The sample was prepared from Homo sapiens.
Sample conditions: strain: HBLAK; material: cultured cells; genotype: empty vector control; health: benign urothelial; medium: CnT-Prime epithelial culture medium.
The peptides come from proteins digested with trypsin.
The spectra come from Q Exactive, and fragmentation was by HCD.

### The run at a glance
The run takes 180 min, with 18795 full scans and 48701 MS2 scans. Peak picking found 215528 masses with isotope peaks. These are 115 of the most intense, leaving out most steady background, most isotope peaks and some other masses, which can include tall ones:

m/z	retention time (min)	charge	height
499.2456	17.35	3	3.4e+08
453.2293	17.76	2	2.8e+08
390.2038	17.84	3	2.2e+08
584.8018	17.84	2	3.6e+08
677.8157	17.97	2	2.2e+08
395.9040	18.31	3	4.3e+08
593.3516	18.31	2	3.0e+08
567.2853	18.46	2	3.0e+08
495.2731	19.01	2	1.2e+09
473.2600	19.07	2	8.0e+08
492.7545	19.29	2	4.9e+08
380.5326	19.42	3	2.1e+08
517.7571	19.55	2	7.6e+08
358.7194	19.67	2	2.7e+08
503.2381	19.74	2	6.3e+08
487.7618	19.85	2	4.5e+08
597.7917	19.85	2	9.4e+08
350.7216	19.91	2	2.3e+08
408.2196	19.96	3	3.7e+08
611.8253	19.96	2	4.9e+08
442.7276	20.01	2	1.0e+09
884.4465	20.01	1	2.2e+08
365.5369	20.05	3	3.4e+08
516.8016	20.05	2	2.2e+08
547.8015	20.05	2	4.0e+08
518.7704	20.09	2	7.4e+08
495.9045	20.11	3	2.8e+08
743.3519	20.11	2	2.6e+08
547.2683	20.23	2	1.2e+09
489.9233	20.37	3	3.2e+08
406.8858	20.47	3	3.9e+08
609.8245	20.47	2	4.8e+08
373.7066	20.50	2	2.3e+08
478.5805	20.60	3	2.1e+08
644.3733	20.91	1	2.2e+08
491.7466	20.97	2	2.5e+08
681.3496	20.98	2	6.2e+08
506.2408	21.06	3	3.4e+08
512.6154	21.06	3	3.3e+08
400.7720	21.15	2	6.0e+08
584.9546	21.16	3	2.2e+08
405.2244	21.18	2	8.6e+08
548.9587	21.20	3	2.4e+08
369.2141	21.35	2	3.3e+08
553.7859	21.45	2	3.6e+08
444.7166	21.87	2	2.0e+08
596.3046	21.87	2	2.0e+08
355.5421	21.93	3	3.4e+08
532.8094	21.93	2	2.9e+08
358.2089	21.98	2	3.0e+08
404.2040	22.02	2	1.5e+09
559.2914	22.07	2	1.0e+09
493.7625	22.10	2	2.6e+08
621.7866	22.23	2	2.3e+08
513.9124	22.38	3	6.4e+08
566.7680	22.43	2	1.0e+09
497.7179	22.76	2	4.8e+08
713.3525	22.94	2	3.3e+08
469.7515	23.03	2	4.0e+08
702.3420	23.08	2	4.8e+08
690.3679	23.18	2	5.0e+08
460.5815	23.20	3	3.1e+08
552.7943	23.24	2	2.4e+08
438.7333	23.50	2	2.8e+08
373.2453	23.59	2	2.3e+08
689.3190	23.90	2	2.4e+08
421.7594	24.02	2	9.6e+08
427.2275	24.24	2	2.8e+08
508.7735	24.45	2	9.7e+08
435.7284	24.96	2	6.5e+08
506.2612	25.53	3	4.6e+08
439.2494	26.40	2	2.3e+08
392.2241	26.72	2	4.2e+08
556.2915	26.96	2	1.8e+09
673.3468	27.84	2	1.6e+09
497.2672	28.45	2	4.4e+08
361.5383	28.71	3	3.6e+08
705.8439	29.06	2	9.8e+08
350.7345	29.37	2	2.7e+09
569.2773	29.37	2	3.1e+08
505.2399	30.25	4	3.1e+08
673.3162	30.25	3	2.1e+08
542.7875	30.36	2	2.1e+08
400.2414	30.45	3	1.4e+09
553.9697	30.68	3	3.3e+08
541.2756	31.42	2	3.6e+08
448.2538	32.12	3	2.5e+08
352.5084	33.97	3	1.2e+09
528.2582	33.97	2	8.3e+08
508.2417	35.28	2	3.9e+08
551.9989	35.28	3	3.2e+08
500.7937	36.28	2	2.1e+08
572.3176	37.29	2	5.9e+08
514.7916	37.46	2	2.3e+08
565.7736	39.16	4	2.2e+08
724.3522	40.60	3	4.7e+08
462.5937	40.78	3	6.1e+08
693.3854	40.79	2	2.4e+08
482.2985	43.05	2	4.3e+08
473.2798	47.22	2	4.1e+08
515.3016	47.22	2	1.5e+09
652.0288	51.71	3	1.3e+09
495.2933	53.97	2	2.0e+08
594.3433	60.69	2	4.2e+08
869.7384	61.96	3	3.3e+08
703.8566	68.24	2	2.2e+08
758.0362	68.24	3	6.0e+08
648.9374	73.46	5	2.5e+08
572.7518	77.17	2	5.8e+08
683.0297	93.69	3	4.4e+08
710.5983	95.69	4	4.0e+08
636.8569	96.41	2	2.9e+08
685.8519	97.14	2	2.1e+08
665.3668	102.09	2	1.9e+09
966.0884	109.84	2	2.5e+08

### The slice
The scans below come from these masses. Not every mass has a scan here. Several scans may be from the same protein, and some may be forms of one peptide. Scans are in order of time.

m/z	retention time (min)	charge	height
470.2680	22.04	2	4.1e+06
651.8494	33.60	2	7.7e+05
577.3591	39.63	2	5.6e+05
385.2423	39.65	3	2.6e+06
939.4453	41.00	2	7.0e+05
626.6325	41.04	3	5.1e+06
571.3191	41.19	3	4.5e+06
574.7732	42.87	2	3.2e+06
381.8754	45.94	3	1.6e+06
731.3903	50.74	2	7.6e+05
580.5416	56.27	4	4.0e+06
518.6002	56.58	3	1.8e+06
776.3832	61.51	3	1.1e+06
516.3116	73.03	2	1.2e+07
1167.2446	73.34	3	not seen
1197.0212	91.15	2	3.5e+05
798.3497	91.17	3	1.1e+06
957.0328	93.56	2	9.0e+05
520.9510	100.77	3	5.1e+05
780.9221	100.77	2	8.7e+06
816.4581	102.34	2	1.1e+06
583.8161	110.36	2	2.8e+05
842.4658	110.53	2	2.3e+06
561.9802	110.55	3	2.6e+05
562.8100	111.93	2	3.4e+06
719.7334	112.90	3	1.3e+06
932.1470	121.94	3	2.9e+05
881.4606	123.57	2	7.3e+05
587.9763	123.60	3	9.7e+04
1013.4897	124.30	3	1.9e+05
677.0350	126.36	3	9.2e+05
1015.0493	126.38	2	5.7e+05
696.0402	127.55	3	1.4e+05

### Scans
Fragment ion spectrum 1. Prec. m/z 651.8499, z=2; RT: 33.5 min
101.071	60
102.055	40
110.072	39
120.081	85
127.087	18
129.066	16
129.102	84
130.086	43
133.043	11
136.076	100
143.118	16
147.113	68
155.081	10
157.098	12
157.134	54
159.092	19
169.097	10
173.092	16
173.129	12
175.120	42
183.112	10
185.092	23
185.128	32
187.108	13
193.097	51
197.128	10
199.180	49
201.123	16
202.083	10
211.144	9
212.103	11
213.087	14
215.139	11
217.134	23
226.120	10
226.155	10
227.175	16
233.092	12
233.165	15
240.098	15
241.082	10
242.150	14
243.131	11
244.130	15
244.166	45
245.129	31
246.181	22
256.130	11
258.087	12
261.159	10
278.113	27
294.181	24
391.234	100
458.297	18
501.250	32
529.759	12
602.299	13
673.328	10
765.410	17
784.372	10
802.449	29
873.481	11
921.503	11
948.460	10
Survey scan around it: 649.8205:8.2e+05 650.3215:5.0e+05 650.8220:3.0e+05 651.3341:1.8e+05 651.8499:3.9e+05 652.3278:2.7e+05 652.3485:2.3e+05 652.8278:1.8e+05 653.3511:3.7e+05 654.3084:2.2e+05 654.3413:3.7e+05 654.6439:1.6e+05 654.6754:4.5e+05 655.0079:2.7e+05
Best match: IIQFQATPC(cam)PK [99%]
Ions assigned: 101.07 Imm-Q, 120.08 Imm-F, 129.10 y1-H2O, 130.09 y1-NH3, 133.04 Imm-C(cam), 147.11 y1, 199.18 a2, 226.16 y2-H2O, 227.18 b2, 244.17 y2, 501.25 y4, 529.76 y9-H2O²⁺, 602.30 y5, 673.33 y6, 784.37 y7-NH3, 802.45 b7, 948.46 y8

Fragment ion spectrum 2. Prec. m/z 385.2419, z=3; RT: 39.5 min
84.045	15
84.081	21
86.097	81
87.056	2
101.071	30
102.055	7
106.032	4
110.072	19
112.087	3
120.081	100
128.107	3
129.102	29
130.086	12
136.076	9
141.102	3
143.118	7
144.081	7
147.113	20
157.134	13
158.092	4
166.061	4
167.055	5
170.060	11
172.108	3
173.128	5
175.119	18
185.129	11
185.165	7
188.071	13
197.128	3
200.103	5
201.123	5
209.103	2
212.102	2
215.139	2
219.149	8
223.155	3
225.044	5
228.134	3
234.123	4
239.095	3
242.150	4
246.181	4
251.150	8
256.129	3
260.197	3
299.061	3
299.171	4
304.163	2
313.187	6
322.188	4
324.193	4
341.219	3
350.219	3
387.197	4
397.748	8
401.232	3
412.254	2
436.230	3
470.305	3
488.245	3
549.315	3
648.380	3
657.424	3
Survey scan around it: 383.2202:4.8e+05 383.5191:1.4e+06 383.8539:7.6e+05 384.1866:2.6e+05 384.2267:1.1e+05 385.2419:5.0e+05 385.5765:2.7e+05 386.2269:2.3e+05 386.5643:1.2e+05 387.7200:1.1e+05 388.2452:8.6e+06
Best match: FVLHAVQLVK [90%]
Ions assigned: 84.05 Imm-Q-NH3, 84.08 Imm-K-NH3, 86.10 Imm-L/I, 101.07 Imm-Q, 110.07 Imm-H, 120.08 Imm-F, 129.10 y1-H2O, 130.09 y1-NH3, 147.11 y1, 209.10 HA internal, 219.15 a2, 223.16 LH-CO internal, 228.13 VQ internal, 242.15 QL internal, 246.18 y2, 251.15 LH internal, 299.17 AVQ internal, 322.19 LHA internal, 341.22 VQL internal, 350.22 VLH internal, 397.75 y7²⁺, 412.25 AVQL internal, 436.23 HAVQ internal, 470.31 y4-NH3, 657.42 y6

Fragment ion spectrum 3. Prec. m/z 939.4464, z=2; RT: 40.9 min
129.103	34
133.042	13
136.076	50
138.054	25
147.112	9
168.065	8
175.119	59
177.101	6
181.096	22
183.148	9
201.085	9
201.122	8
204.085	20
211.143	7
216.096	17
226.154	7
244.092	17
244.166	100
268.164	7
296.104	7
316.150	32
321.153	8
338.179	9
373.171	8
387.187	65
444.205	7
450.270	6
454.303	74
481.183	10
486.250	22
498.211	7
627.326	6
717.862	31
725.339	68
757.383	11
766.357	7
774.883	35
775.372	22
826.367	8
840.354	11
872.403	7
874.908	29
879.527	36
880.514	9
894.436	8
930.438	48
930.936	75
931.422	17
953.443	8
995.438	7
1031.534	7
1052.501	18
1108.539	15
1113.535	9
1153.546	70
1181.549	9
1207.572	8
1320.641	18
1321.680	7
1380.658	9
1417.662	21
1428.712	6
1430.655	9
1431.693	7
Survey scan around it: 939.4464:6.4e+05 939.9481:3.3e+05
Best match: EAENPREVLDQVC(cam)YR [99%]
Ions assigned: 133.04 Imm-C(cam), 136.08 Imm-Y, 175.12 y1, 201.09 b2, 216.10 EN-CO internal, 244.09 EN internal, 321.15 y2-NH3, 338.18 y2, 481.18 y3-NH3, 498.21 y3, 717.86 y11²⁺, 725.34 y5, 766.36 y12-NH3²⁺, 774.88 y12²⁺, 826.37 b7, 840.35 y6, 874.91 y14²⁺, 930.44 precursor-H2O²⁺, 930.94 precursor-NH3²⁺, 953.44 y7, 1052.50 y8, 1153.55 b10, 1181.55 y9, 1320.64 y10-NH3, 1380.66 b12, 1417.66 y11-NH3

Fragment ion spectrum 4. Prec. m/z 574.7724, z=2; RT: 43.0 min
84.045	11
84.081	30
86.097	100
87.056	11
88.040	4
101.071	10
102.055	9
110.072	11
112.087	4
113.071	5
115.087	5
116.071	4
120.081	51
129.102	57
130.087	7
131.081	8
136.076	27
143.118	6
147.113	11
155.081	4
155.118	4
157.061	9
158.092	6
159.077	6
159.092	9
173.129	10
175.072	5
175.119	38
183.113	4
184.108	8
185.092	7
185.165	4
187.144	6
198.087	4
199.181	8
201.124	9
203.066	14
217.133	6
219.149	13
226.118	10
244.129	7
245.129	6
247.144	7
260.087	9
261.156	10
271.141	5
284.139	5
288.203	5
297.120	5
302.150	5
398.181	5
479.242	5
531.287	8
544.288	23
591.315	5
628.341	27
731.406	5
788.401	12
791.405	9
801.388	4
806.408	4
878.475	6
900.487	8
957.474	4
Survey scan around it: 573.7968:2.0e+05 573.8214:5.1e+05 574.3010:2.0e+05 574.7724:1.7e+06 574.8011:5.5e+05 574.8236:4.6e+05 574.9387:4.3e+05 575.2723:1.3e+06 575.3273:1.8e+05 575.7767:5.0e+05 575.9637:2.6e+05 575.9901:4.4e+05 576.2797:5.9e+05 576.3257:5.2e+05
Best match: SDGTPFPWNK [99%]
Ions assigned: 84.08 Imm-K-NH3, 87.06 Imm-N, 88.04 Imm-D, 120.08 Imm-F, 129.10 y1-H2O, 130.09 y1-NH3, 147.11 y1, 159.09 Imm-W, 175.07 a2, 203.07 b2, 244.13 y2-NH3, 260.09 b3, 261.16 y2, 398.18 PWN internal, 544.29 y4, 788.40 y6

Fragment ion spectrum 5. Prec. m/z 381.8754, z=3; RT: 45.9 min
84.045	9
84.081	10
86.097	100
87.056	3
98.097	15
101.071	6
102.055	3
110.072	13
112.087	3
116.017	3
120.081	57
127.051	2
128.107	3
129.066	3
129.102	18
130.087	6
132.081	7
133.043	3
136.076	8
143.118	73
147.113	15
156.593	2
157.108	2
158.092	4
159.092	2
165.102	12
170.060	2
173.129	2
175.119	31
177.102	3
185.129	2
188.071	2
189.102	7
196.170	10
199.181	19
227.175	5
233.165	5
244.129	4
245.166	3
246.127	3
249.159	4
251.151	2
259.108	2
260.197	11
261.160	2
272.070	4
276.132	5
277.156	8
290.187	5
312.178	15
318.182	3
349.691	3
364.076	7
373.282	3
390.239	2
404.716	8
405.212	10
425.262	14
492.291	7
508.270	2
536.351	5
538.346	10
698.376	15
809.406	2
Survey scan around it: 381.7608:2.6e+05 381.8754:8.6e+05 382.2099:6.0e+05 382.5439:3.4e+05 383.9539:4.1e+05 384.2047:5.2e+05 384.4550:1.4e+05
Best match: (cam)-LFQC(cam)LLHR [70%]
Ions assigned: 84.05 Imm-Q-NH3, 86.10 Imm-L/I, 101.07 Imm-Q, 110.07 Imm-H, 112.09 Imm-R-NH3, 120.08 Imm-F, 133.04 Imm-C(cam), 143.12 a1, 156.59 y2²⁺, 157.11 y1-H2O, 158.09 y1-NH3, 175.12 y1, 199.18 LL-CO internal, 227.18 LL internal, 251.15 LH internal, 276.13 FQ internal, 290.19 a2, 312.18 y2, 318.18 b2, 349.69 y5²⁺, 405.21 y6-NH3²⁺, 425.26 y3, 538.35 y4, 698.38 y5, 809.41 y6-NH3

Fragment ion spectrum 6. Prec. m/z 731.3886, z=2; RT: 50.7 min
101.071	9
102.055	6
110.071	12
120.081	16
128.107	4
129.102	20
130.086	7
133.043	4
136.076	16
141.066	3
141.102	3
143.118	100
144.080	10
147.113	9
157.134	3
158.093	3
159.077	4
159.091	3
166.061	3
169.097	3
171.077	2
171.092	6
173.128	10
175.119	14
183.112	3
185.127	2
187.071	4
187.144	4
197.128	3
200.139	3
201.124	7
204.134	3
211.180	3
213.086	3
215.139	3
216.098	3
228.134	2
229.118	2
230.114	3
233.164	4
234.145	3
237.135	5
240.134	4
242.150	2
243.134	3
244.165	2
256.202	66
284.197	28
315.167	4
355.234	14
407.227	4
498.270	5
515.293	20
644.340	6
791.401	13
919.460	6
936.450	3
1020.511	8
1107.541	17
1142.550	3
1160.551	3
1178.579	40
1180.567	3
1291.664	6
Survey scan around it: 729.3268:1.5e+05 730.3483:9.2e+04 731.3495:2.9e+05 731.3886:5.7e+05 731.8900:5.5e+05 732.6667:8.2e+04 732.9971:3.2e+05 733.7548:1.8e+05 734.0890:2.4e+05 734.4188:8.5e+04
Best match: (cam)-ILASTQFEPTAAR [80%]
Ions assigned: 101.07 Imm-Q, 102.06 Imm-E, 120.08 Imm-F, 141.07 AS-H2O internal, 143.12 a1, 157.13 LA-CO internal, 158.09 y1-NH3, 159.08 AS internal, 175.12 y1, 185.13 LA internal, 230.11 TQ internal, 256.20 a2, 284.20 b2, 355.23 b3, 498.27 y5-NH3, 515.29 y5, 644.34 y6, 791.40 y7, 919.46 y8, 1020.51 y9, 1107.54 y10, 1178.58 y11, 1291.66 y12

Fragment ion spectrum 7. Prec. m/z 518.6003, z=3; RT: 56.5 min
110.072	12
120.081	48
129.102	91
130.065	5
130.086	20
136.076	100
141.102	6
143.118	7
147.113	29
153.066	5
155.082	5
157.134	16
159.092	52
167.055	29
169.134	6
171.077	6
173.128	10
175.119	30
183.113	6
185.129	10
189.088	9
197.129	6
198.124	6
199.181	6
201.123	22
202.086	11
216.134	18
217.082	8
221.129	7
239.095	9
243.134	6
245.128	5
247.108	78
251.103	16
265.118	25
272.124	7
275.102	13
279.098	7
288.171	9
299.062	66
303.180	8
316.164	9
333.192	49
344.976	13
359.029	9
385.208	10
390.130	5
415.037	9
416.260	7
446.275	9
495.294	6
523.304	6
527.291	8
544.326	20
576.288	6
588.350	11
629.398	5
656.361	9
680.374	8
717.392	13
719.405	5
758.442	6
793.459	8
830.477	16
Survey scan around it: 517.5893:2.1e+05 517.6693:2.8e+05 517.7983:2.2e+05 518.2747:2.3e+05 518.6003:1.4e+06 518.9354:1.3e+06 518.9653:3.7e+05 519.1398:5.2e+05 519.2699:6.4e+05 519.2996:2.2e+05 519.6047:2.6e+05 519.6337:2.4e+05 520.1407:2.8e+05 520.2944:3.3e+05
Best match: EYDTSKIEAAIWK [99%]
Ions assigned: 129.10 y1-H2O, 130.09 y1-NH3, 136.08 Imm-Y, 147.11 y1, 159.09 Imm-W, 265.12 a2, 272.12 EAA internal, 275.10 b2-H2O, 316.16 y2-NH3, 333.19 y2, 385.21 IEAA internal, 390.13 b3-H2O, 446.28 y3, 523.30 y9²⁺, 588.35 y5, 717.39 y6, 830.48 y7

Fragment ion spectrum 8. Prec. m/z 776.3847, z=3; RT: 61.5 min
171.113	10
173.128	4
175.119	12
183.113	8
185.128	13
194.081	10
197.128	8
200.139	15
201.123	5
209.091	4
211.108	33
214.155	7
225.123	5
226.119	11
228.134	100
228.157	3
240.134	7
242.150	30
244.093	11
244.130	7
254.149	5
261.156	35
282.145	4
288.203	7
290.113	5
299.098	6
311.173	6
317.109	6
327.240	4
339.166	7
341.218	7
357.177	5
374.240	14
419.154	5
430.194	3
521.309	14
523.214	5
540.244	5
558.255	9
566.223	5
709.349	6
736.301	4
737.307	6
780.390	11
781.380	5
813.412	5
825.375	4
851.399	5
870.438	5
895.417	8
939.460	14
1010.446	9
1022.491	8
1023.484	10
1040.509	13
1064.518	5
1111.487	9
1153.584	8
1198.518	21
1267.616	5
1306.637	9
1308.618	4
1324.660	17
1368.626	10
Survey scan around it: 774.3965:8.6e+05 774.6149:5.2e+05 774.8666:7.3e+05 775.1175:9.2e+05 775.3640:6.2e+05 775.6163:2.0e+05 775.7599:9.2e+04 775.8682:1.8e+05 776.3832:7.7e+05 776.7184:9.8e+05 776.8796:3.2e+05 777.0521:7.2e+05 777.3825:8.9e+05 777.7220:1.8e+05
Best match: unknown

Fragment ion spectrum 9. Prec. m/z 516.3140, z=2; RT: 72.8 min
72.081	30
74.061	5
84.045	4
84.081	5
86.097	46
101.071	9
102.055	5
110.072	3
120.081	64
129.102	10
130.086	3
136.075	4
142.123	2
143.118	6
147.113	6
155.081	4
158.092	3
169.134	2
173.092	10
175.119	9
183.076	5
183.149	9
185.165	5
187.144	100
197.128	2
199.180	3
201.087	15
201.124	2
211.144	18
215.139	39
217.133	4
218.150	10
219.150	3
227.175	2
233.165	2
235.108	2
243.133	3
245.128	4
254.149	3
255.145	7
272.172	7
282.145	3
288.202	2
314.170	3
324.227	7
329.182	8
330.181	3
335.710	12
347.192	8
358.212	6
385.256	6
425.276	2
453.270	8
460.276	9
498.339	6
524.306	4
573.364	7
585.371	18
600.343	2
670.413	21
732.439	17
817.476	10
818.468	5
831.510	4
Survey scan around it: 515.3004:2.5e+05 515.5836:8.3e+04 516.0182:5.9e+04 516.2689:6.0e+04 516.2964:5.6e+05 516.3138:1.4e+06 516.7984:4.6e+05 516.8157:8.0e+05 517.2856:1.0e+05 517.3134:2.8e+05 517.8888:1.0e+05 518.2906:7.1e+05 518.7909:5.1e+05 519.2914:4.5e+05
Best match: TLFPLIEAK [90%]
Ions assigned: 74.06 a1, 84.05 Imm-E-H2O, 84.08 Imm-K-NH3, 86.10 Imm-L/I, 102.06 Imm-E, 120.08 Imm-F, 129.10 y1-H2O, 130.09 y1-NH3, 147.11 y1, 173.09 EA-CO internal, 183.08 EA-H2O internal, 183.15 PL-CO internal, 187.14 a2, 197.13 b2-H2O, 199.18 LI-CO internal, 201.09 EA internal, 201.12 y2-NH3, 211.14 PL internal, 215.14 b2, 217.13 FP-CO internal, 218.15 y2, 227.18 LI internal, 243.13 IE internal, 245.13 FP internal, 314.17 IEA internal, 324.23 PLI internal, 329.18 y3-H2O, 335.71 y6²⁺, 347.19 y3, 358.21 LFP internal, 453.27 PLIE internal, 460.28 y4, 524.31 PLIEA internal, 573.36 y5, 670.41 y6, 817.48 y7

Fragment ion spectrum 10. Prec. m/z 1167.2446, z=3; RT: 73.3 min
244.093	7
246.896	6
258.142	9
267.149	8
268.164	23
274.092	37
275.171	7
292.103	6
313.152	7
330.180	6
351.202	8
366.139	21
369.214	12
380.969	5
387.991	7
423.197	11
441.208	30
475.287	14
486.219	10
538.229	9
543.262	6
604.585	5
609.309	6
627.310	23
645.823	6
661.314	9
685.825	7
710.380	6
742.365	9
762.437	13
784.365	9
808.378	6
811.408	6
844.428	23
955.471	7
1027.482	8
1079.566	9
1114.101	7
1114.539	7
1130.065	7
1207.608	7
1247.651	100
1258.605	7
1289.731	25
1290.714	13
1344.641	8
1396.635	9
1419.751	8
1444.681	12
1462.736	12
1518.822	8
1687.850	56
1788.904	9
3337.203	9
Best match: FFNEVFKDSTQTPAVTPQSQPATTDSTVTVQK [90%]
Ions assigned: 244.09 NE internal, 258.14 y2-NH3, 267.15 a2, 268.16 PAV internal, 275.17 y2, 313.15 PQS internal, 369.21 TPAV internal, 441.21 PQSQ internal, 475.29 y4, 486.22 PATTD internal, 538.23 b4, 762.44 y7, 784.37 b6, 844.43 y16²⁺, 955.47 b17²⁺, 1027.48 b8, 1079.57 y10, 1247.65 y12, 1444.68 b12, 1462.74 y14, 1687.85 y16, 1788.90 y17

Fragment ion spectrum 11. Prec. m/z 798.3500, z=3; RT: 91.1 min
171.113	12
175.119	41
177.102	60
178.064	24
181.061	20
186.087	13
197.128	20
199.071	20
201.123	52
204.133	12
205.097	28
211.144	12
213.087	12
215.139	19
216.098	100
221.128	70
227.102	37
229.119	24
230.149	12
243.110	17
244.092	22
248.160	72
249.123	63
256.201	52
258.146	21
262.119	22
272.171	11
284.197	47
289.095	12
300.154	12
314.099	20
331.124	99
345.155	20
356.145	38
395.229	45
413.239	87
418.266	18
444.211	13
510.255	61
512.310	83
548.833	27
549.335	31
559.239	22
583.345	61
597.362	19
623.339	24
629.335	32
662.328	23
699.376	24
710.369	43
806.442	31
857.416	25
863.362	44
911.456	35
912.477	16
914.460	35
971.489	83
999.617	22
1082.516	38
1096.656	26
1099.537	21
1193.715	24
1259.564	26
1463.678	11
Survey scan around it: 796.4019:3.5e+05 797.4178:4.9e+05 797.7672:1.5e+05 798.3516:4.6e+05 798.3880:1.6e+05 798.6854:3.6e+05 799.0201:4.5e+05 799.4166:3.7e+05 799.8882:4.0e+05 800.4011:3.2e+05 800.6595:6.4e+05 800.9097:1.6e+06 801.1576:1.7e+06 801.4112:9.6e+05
Best match: SQDIDADGQGFC(cam)QGGFSIDFTK [99%]
Ions assigned: 199.07 b2-NH3, 216.10 b2, 230.15 y2-H2O, 243.11 GQG internal, 244.09 ADG internal, 248.16 y2, 262.12 GGF internal, 300.15 IDA internal, 314.10 b3-NH3, 331.12 b3, 395.23 y3, 444.21 b4, 510.26 y4, 559.24 b5, 623.34 y5, 710.37 y6, 914.46 y8, 971.49 y9, 1082.52 y10-NH3, 1099.54 y10, 1259.56 y11, 1463.68 y13

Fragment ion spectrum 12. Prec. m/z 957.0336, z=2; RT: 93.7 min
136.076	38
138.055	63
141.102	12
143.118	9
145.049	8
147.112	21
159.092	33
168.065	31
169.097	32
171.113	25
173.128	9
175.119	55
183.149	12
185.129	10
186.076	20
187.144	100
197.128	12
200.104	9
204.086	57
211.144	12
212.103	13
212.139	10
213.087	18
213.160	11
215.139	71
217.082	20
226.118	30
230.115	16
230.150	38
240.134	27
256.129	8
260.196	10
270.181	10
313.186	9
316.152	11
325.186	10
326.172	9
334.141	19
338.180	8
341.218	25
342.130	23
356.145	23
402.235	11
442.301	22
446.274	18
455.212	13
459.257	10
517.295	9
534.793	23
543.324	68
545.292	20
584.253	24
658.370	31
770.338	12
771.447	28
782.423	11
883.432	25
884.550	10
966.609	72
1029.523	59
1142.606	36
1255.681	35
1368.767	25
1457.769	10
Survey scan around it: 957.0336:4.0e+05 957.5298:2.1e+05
Best match: TKTDVLILPEEVEWIK [99%]
Ions assigned: 147.11 y1, 159.09 Imm-W, 212.14 b2-H2O, 230.15 b2, 260.20 y2, 313.19 b3-H2O, 316.15 TDV internal, 356.15 PEE internal, 446.27 y3, 455.21 PEEV internal, 517.30 a5, 545.29 b5, 584.25 PEEVE internal, 658.37 b6, 770.34 PEEVEW internal, 884.55 b8, 1029.52 y8, 1142.61 y9, 1255.68 y10, 1368.77 y11

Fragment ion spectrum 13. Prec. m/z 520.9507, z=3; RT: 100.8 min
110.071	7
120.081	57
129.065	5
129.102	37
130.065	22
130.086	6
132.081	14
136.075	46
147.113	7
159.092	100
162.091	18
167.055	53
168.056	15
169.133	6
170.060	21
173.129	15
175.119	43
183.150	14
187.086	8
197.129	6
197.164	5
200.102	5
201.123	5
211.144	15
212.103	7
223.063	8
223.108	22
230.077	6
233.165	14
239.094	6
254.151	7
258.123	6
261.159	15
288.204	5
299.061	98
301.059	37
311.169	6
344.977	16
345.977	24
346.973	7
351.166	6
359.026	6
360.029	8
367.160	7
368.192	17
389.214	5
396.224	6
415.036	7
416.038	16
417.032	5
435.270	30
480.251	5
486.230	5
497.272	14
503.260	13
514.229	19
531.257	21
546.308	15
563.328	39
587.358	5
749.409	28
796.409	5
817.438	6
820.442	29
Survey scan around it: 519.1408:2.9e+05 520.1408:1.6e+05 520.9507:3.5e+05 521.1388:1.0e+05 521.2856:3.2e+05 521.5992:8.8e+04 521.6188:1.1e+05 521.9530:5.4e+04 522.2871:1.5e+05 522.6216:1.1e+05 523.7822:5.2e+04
Best match: NPVGYPLAWQFLR [99%]
Ions assigned: 120.08 Imm-F, 136.08 Imm-Y, 159.09 Imm-W, 169.13 PV-CO internal, 175.12 y1, 183.15 PL-CO internal, 197.13 PV internal, 211.14 PL internal, 212.10 b2, 233.17 FL-CO internal, 254.15 PVG internal, 258.12 AW internal, 261.16 FL internal, 288.20 y2, 311.17 b3, 351.17 b4-NH3, 368.19 b4, 435.27 y3, 503.26 a5, 514.23 b5-NH3, 531.26 b5, 546.31 y4-NH3, 563.33 y4, 749.41 y5, 820.44 y6

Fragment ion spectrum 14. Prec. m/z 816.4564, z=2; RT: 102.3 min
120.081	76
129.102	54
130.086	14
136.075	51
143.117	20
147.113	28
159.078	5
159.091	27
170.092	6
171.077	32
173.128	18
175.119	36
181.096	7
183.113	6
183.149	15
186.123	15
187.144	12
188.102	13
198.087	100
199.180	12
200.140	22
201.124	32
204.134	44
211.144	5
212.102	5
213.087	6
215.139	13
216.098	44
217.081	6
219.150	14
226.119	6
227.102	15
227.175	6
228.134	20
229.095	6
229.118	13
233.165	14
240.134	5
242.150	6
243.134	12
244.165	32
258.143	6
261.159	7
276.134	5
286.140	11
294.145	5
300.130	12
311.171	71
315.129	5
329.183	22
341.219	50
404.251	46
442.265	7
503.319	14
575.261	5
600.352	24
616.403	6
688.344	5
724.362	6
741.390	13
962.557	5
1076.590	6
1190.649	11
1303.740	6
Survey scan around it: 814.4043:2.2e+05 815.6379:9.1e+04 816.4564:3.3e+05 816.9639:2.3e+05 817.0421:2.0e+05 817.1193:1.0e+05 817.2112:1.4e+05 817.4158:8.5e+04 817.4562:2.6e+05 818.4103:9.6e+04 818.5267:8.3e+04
Best match: (cam)-ASLINNAFQLVSIGK [75%]
Ions assigned: 120.08 Imm-F, 129.10 y1-H2O, 130.09 y1-NH3, 147.11 y1, 173.13 SL-CO internal, 183.11 SL-H2O internal, 186.12 y2-H2O, 188.10 a2, 198.09 b2-H2O, 199.18 LI-CO internal, 200.14 IN-CO internal, 201.12 SL internal, 204.13 y2, 216.10 b2, 227.18 LI internal, 228.13 IN internal, 229.10 NN internal, 240.13 SIG-H2O internal, 242.15 QL internal, 258.14 SIG internal, 276.13 FQ internal, 300.13 NNA internal, 311.17 b3-H2O, 329.18 b3, 341.22 LIN internal, 404.25 y4, 442.27 b4, 503.32 y5, 616.40 y6, 724.36 b7-NH3, 741.39 b7, 962.56 y9, 1190.65 y11, 1303.74 y12

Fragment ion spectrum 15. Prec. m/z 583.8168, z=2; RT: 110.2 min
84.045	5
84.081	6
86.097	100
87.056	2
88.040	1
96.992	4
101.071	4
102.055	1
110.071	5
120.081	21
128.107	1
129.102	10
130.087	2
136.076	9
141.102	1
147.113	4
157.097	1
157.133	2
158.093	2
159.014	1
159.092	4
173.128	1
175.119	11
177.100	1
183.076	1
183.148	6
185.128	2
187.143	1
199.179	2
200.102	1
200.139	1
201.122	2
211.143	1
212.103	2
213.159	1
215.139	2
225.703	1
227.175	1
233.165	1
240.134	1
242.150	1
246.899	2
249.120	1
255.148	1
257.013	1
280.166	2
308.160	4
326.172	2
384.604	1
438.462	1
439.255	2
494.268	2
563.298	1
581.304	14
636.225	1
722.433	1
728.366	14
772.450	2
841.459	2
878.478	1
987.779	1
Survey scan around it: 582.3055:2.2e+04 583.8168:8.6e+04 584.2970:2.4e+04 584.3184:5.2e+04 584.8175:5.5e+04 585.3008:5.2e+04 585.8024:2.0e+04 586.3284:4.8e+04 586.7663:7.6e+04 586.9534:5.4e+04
Best match: (pyro)-QTLLFSATFR [98%]
Ions assigned: 84.05 a1, 86.10 Imm-L/I, 101.07 Imm-Q, 120.08 Imm-F, 158.09 y1-NH3, 175.12 y1, 187.14 TL-CO internal, 199.18 LL-CO internal, 215.14 TL internal, 227.18 LL internal, 308.16 b3-H2O, 326.17 b3, 439.26 b4, 494.27 y4, 563.30 y5-H2O, 581.30 y5, 728.37 y6, 841.46 y7

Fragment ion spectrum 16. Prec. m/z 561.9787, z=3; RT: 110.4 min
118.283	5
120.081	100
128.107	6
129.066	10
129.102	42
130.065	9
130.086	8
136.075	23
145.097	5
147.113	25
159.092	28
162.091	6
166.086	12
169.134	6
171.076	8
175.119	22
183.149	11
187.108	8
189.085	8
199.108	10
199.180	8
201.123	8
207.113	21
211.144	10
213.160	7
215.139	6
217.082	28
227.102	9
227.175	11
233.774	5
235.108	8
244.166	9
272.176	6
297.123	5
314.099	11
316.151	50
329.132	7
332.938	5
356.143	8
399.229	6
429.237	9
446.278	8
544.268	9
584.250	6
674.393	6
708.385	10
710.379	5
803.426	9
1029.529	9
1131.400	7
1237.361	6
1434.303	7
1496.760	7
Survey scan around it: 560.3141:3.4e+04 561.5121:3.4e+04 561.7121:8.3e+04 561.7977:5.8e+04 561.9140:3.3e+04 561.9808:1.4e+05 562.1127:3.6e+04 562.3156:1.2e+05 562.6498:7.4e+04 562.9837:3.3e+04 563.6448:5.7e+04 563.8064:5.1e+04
Compared with scan 12, the neutral mass is about 229.14 Da lighter. Recurring here: that scan's y1, y3 and y8. Moved by the same mass: scan 12's b5 to 316.15 (b3 here), b6 to 429.24 (b4 here).
Best match: TDVLILPEEVEWIK [99%]
Ions assigned: 129.10 y1-H2O, 130.09 y1-NH3, 147.11 y1, 159.09 Imm-W, 189.09 a2, 217.08 b2, 316.15 b3, 429.24 b4, 446.28 y3, 674.39 y5, 803.43 y6, 1029.53 y8

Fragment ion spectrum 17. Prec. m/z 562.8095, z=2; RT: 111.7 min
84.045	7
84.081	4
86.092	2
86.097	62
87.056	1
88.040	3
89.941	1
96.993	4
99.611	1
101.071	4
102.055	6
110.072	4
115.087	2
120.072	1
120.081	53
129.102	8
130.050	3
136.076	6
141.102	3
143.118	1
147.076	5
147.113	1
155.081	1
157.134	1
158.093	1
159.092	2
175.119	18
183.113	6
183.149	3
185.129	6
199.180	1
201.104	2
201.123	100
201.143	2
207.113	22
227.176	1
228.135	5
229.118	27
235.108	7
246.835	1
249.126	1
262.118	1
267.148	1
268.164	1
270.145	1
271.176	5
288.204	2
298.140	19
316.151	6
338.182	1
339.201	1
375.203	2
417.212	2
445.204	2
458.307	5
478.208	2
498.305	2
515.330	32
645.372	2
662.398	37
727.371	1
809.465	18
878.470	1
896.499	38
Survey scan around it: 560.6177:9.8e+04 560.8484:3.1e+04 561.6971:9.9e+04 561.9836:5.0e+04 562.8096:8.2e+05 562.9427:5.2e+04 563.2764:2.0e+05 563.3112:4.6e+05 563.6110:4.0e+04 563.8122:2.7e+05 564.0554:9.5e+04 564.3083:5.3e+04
Best match: DLSFFGGLLR [99%]
Ions assigned: 86.10 Imm-L/I, 88.04 a1, 120.08 Imm-F, 158.09 y1-NH3, 175.12 y1, 199.18 LL-CO internal, 201.12 a2, 207.11 SF-CO internal, 227.18 LL internal, 228.14 GGL internal, 229.12 b2, 235.11 SF internal, 262.12 FGG internal, 271.18 y2-NH3, 288.20 y2, 298.14 b3-H2O, 316.15 b3, 375.20 FGGL internal, 445.20 b4-H2O, 458.31 y4, 498.31 y5-NH3, 515.33 y5, 645.37 y6-NH3, 662.40 y6, 809.47 y7, 896.50 y8

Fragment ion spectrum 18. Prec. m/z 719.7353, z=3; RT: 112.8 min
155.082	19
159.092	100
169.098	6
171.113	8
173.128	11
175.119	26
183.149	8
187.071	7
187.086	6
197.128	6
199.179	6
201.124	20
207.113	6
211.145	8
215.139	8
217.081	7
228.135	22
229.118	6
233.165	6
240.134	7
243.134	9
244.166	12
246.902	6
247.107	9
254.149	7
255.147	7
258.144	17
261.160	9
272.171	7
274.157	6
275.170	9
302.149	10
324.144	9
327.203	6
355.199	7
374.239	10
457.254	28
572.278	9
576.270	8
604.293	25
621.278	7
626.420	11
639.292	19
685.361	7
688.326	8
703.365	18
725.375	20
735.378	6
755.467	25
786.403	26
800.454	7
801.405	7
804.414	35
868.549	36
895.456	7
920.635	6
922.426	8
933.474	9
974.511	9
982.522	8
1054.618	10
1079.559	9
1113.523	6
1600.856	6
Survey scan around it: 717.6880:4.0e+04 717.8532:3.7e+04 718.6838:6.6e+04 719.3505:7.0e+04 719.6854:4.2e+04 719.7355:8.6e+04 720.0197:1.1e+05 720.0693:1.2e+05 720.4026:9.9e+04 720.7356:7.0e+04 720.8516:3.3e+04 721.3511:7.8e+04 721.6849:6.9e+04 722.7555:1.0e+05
Best match: KGLTLIELWEGLTVDDVQK [99%]
Ions assigned: 159.09 Imm-W, 169.10 b2-NH3, 171.11 GL internal, 173.13 TV-CO internal, 187.07 EG internal, 197.13 LT-H2O internal, 201.12 TV internal, 215.14 LT internal, 228.14 VQ internal, 243.13 IE internal, 258.14 y2-NH3, 275.17 y2, 374.24 y3, 604.29 y5, 626.42 b6, 685.36 y6-H2O, 703.37 y6, 755.47 b7, 786.40 y7-H2O, 804.41 y7, 868.55 b8, 974.51 y9, 1054.62 b9

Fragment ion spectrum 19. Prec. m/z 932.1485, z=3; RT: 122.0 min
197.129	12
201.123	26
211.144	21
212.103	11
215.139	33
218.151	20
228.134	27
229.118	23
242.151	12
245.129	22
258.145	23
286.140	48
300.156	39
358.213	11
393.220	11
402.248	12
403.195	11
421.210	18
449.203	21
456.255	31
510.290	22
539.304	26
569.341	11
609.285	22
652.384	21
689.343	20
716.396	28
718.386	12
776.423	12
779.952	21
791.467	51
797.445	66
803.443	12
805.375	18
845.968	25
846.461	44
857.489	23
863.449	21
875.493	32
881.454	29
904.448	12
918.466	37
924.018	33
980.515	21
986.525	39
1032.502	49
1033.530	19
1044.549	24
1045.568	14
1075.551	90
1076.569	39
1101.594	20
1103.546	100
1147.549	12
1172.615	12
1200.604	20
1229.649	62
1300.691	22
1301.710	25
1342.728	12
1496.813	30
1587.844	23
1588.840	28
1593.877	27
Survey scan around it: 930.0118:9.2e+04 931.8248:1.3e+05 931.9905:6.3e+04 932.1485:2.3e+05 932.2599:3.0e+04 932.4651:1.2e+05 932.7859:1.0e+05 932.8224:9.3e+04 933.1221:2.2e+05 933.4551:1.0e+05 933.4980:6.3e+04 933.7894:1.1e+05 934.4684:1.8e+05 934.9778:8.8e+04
Best match: N(deam)GVNQGVAYKDIFEGVYFPAISLYK isolated at M+1 [45%]; else NGVN(deam)QGVAYKDIFEGVYFPAISLYK isolated at M+1 [5%]
Ions assigned (best match): 510.29 y4, 791.47 y7, 881.45 y15²⁺, 1032.50 b10, 1101.59 y9, 1147.55 b11

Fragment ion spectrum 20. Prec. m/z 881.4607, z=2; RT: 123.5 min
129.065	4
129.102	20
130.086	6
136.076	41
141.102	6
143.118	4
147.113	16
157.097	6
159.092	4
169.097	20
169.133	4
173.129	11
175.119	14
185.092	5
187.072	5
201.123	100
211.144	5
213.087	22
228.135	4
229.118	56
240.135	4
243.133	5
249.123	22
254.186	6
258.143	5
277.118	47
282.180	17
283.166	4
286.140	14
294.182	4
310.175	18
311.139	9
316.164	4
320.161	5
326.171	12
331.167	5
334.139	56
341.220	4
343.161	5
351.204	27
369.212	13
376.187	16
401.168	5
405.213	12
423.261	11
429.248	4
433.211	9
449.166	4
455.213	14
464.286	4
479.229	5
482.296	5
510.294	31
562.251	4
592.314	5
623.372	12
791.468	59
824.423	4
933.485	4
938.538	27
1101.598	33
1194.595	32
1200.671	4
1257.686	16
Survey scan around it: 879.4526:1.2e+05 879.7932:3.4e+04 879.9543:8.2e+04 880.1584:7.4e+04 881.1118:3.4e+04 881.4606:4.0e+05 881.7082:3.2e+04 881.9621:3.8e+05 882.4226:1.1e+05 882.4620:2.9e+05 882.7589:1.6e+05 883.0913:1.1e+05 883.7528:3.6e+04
Best match: DIFEGVYFPAISLYK [99%]
Ions assigned: 129.10 y1-H2O, 130.09 y1-NH3, 136.08 Imm-Y, 141.10 PA-CO internal, 147.11 y1, 157.10 GV internal, 169.10 PA internal, 187.07 EG internal, 201.12 a2, 229.12 b2, 249.12 FE-CO internal, 277.12 FE internal, 282.18 PAI internal, 286.14 EGV internal, 310.18 y2, 311.14 YF internal, 316.16 FPA internal, 320.16 GVY internal, 334.14 FEG internal, 369.21 PAIS internal, 376.19 b3, 423.26 y3, 429.25 FPAI internal, 433.21 FEGV internal, 479.23 YFPA internal, 482.30 PAISL internal, 510.29 y4, 562.25 b5, 623.37 y5, 791.47 y7, 938.54 y8, 1101.60 y9, 1200.67 y10, 1257.69 y11

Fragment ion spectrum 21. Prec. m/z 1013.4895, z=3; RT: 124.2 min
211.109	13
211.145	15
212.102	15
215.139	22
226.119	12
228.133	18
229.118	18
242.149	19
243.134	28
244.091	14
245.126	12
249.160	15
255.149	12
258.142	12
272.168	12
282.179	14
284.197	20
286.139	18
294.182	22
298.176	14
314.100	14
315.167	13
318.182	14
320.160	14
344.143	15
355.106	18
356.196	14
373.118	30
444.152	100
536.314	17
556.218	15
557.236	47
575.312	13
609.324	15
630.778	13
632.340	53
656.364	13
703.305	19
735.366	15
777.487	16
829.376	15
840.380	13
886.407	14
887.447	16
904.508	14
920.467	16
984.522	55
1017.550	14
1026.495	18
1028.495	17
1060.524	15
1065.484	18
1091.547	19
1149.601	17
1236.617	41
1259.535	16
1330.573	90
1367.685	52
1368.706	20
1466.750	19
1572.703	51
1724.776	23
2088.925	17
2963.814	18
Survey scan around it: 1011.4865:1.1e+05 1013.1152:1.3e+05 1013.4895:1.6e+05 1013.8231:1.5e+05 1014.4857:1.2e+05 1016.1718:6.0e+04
Best match: C(cam)TQ(-nh3)ALYHSSIDALEVMSDQELKELFK [40%]
Ions assigned: 294.18 y2, 355.11 b3-H2O, 373.12 b3, 444.15 b4, 536.31 y4, 557.24 b5, 575.31 y9²⁺, 777.49 y6, 1017.55 y8-NH3, 1091.55 y19²⁺, 1149.60 y9, 1259.54 b11, 1330.57 b12, 1367.69 y11, 1466.75 y12, 1572.70 b14

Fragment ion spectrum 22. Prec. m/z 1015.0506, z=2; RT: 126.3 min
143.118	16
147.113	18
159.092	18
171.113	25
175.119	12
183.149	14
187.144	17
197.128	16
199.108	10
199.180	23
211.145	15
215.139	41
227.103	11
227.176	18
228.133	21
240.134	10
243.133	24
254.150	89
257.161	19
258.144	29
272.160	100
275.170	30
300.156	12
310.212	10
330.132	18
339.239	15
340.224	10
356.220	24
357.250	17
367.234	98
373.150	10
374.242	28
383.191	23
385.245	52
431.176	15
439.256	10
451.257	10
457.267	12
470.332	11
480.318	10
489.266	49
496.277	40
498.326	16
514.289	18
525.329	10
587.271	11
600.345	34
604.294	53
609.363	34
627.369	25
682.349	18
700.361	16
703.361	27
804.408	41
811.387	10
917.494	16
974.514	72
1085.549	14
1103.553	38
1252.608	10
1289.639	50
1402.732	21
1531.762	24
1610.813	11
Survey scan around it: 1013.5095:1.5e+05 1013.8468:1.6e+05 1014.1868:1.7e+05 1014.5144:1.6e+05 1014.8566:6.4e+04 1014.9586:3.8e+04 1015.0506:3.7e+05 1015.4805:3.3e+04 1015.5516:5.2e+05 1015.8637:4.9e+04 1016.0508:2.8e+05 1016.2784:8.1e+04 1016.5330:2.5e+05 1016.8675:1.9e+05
Relative to scan 18, this peptide measures about 128.10 Da lighter. Shared peaks include scan 18's y2, y3, y5, y6, y7 and y9. Shifted by that mass: that scan's b6 to 498.33 (b5 here), b7 to 627.37 (b6 here).
Best match: GLTLIELWEGLTVDDVQK [99%]
Ions assigned: 143.12 a2, 147.11 y1, 159.09 Imm-W, 171.11 b2, 187.14 LT-CO internal, 197.13 LT-H2O internal, 199.18 LI-CO internal, 215.14 LT internal, 227.18 LI internal, 228.13 VQ internal, 243.13 IE internal, 254.15 b3-H2O, 257.16 y2-H2O, 258.14 y2-NH3, 272.16 b3, 275.17 y2, 300.16 EGL internal, 330.13 VDD internal, 356.22 LIE internal, 357.25 a4, 367.23 b4-H2O, 373.15 WEG internal, 374.24 y3, 385.25 b4, 431.18 TVDD internal, 457.27 TLIE internal, 470.33 a5, 480.32 b5-H2O, 489.27 y4, 498.33 b5, 587.27 y5-NH3, 604.29 y5, 609.36 b6-H2O, 627.37 b6, 703.36 y6, 804.41 y7, 917.49 y8, 974.51 y9, 1085.55 y10-H2O, 1103.55 y10, 1289.64 y11, 1402.73 y12, 1531.76 y13

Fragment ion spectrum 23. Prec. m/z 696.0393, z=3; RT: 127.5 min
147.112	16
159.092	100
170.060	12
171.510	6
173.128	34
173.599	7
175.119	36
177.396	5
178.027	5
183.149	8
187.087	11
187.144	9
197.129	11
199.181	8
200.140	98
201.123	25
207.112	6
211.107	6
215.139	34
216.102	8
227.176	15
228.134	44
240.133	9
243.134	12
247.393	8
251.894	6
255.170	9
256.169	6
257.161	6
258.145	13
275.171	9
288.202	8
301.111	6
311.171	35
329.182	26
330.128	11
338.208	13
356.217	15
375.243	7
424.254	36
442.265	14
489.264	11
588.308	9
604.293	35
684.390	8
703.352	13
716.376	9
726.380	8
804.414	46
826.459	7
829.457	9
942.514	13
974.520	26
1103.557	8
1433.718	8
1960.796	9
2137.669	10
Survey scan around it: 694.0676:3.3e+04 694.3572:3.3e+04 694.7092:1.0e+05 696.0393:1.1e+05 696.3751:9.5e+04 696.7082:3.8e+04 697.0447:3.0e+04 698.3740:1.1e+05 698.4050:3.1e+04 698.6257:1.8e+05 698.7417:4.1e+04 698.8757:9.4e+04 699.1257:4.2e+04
Against scan 22, this peptide measures about 57.01 Da heavier. Recurring here: that scan's y1, y2, y4, y5, y6, y7, y9 and y10. Moved by the same mass: scan 22's b4 to 442.27, b6 to 684.39.
Best match: (cam)-GLTLIELWEGLTVDDVQK [75%]
Ions assigned: 147.11 y1, 159.09 Imm-W, 173.13 TV-CO internal, 187.14 LT-CO internal, 197.13 LT-H2O internal, 199.18 LI-CO internal, 200.14 a2, 201.12 TV internal, 215.14 LT internal, 227.18 LI internal, 228.13 b2, 243.13 IE internal, 257.16 y2-H2O, 258.15 y2-NH3, 275.17 y2, 311.17 b3-H2O, 329.18 b3, 330.13 VDD internal, 338.21 LIE-H2O internal, 356.22 LIE internal, 424.25 b4-H2O, 442.27 b4, 489.26 y4, 604.29 y5, 684.39 b6, 703.35 y6, 804.41 y7, 974.52 y9, 1103.56 y10

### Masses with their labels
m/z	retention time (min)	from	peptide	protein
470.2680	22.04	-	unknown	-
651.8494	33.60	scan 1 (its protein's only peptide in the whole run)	IIQFQATPC(cam)PK	RBPJ (rests on one peptide)
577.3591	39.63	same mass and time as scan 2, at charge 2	FVLHAVQLVK	TPP2
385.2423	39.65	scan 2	FVLHAVQLVK	TPP2
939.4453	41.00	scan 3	EAENPREVLDQVC(cam)YR	SF3A1
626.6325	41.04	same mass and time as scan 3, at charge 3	EAENPREVLDQVC(cam)YR	SF3A1
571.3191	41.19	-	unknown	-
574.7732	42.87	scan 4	SDGTPFPWNK	ERAP1
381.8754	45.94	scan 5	(cam)-LFQC(cam)LLHR (uncertain)	XRCC5, if the peptide is right
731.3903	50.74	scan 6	(cam)-ILASTQFEPTAAR (uncertain)	ERAP1, if the peptide is right
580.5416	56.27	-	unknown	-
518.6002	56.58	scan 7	EYDTSKIEAAIWK	MRPL19
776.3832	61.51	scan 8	unknown	-
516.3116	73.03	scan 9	TLFPLIEAK	XRCC5
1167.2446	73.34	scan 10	FFNEVFKDSTQTPAVTPQSQPATTDSTVTVQK	CPT2
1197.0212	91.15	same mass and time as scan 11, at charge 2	SQDIDADGQGFC(cam)QGGFSIDFTK	ITGAV
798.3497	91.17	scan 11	SQDIDADGQGFC(cam)QGGFSIDFTK	ITGAV
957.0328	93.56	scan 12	TKTDVLILPEEVEWIK	ERAP1
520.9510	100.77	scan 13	NPVGYPLAWQFLR	ERAP1
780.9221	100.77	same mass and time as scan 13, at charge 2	NPVGYPLAWQFLR	ERAP1
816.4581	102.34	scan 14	(cam)-ASLINNAFQLVSIGK (uncertain)	ERAP1, if the peptide is right
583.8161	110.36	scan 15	(pyro)-QTLLFSATFR	DDX42
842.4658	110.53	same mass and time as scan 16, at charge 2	TDVLILPEEVEWIK	ERAP1
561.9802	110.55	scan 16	TDVLILPEEVEWIK	ERAP1
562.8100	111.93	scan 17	DLSFFGGLLR	P3H1
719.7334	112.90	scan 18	KGLTLIELWEGLTVDDVQK	OXCT1
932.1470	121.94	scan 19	N(deam)GVNQGVAYKDIFEGVYFPAISLYK isolated at M+1 (only a guess)	ASH2L, if the peptide is right
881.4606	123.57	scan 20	DIFEGVYFPAISLYK	ASH2L
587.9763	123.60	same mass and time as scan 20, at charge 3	DIFEGVYFPAISLYK	ASH2L
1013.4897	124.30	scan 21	C(cam)TQ(-nh3)ALYHSSIDALEVMSDQELKELFK (only a guess)	YARS2, if the peptide is right
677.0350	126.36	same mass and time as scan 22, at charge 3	GLTLIELWEGLTVDDVQK	OXCT1
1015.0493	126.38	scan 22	GLTLIELWEGLTVDDVQK	OXCT1
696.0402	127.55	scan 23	(cam)-GLTLIELWEGLTVDDVQK (uncertain)	OXCT1, if the peptide is right

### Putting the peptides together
- Scans 4, 12, 13 and 16: 4 peptides of Endoplasmic reticulum aminopeptidase 1 (ERAP1, Q9NZ08). These scans cover residues 42-51, 584-599 and 842-854 of its 941 residues. Scans 6 and 14 may belong here too.
- Scans 18 and 22: 2 peptides of Succinyl-CoA:3-ketoacid coenzyme A transferase 1, mitochondrial (OXCT1, P55809). These scans cover residues 482-500 of its 520 residues. Scan 23 may belong here too.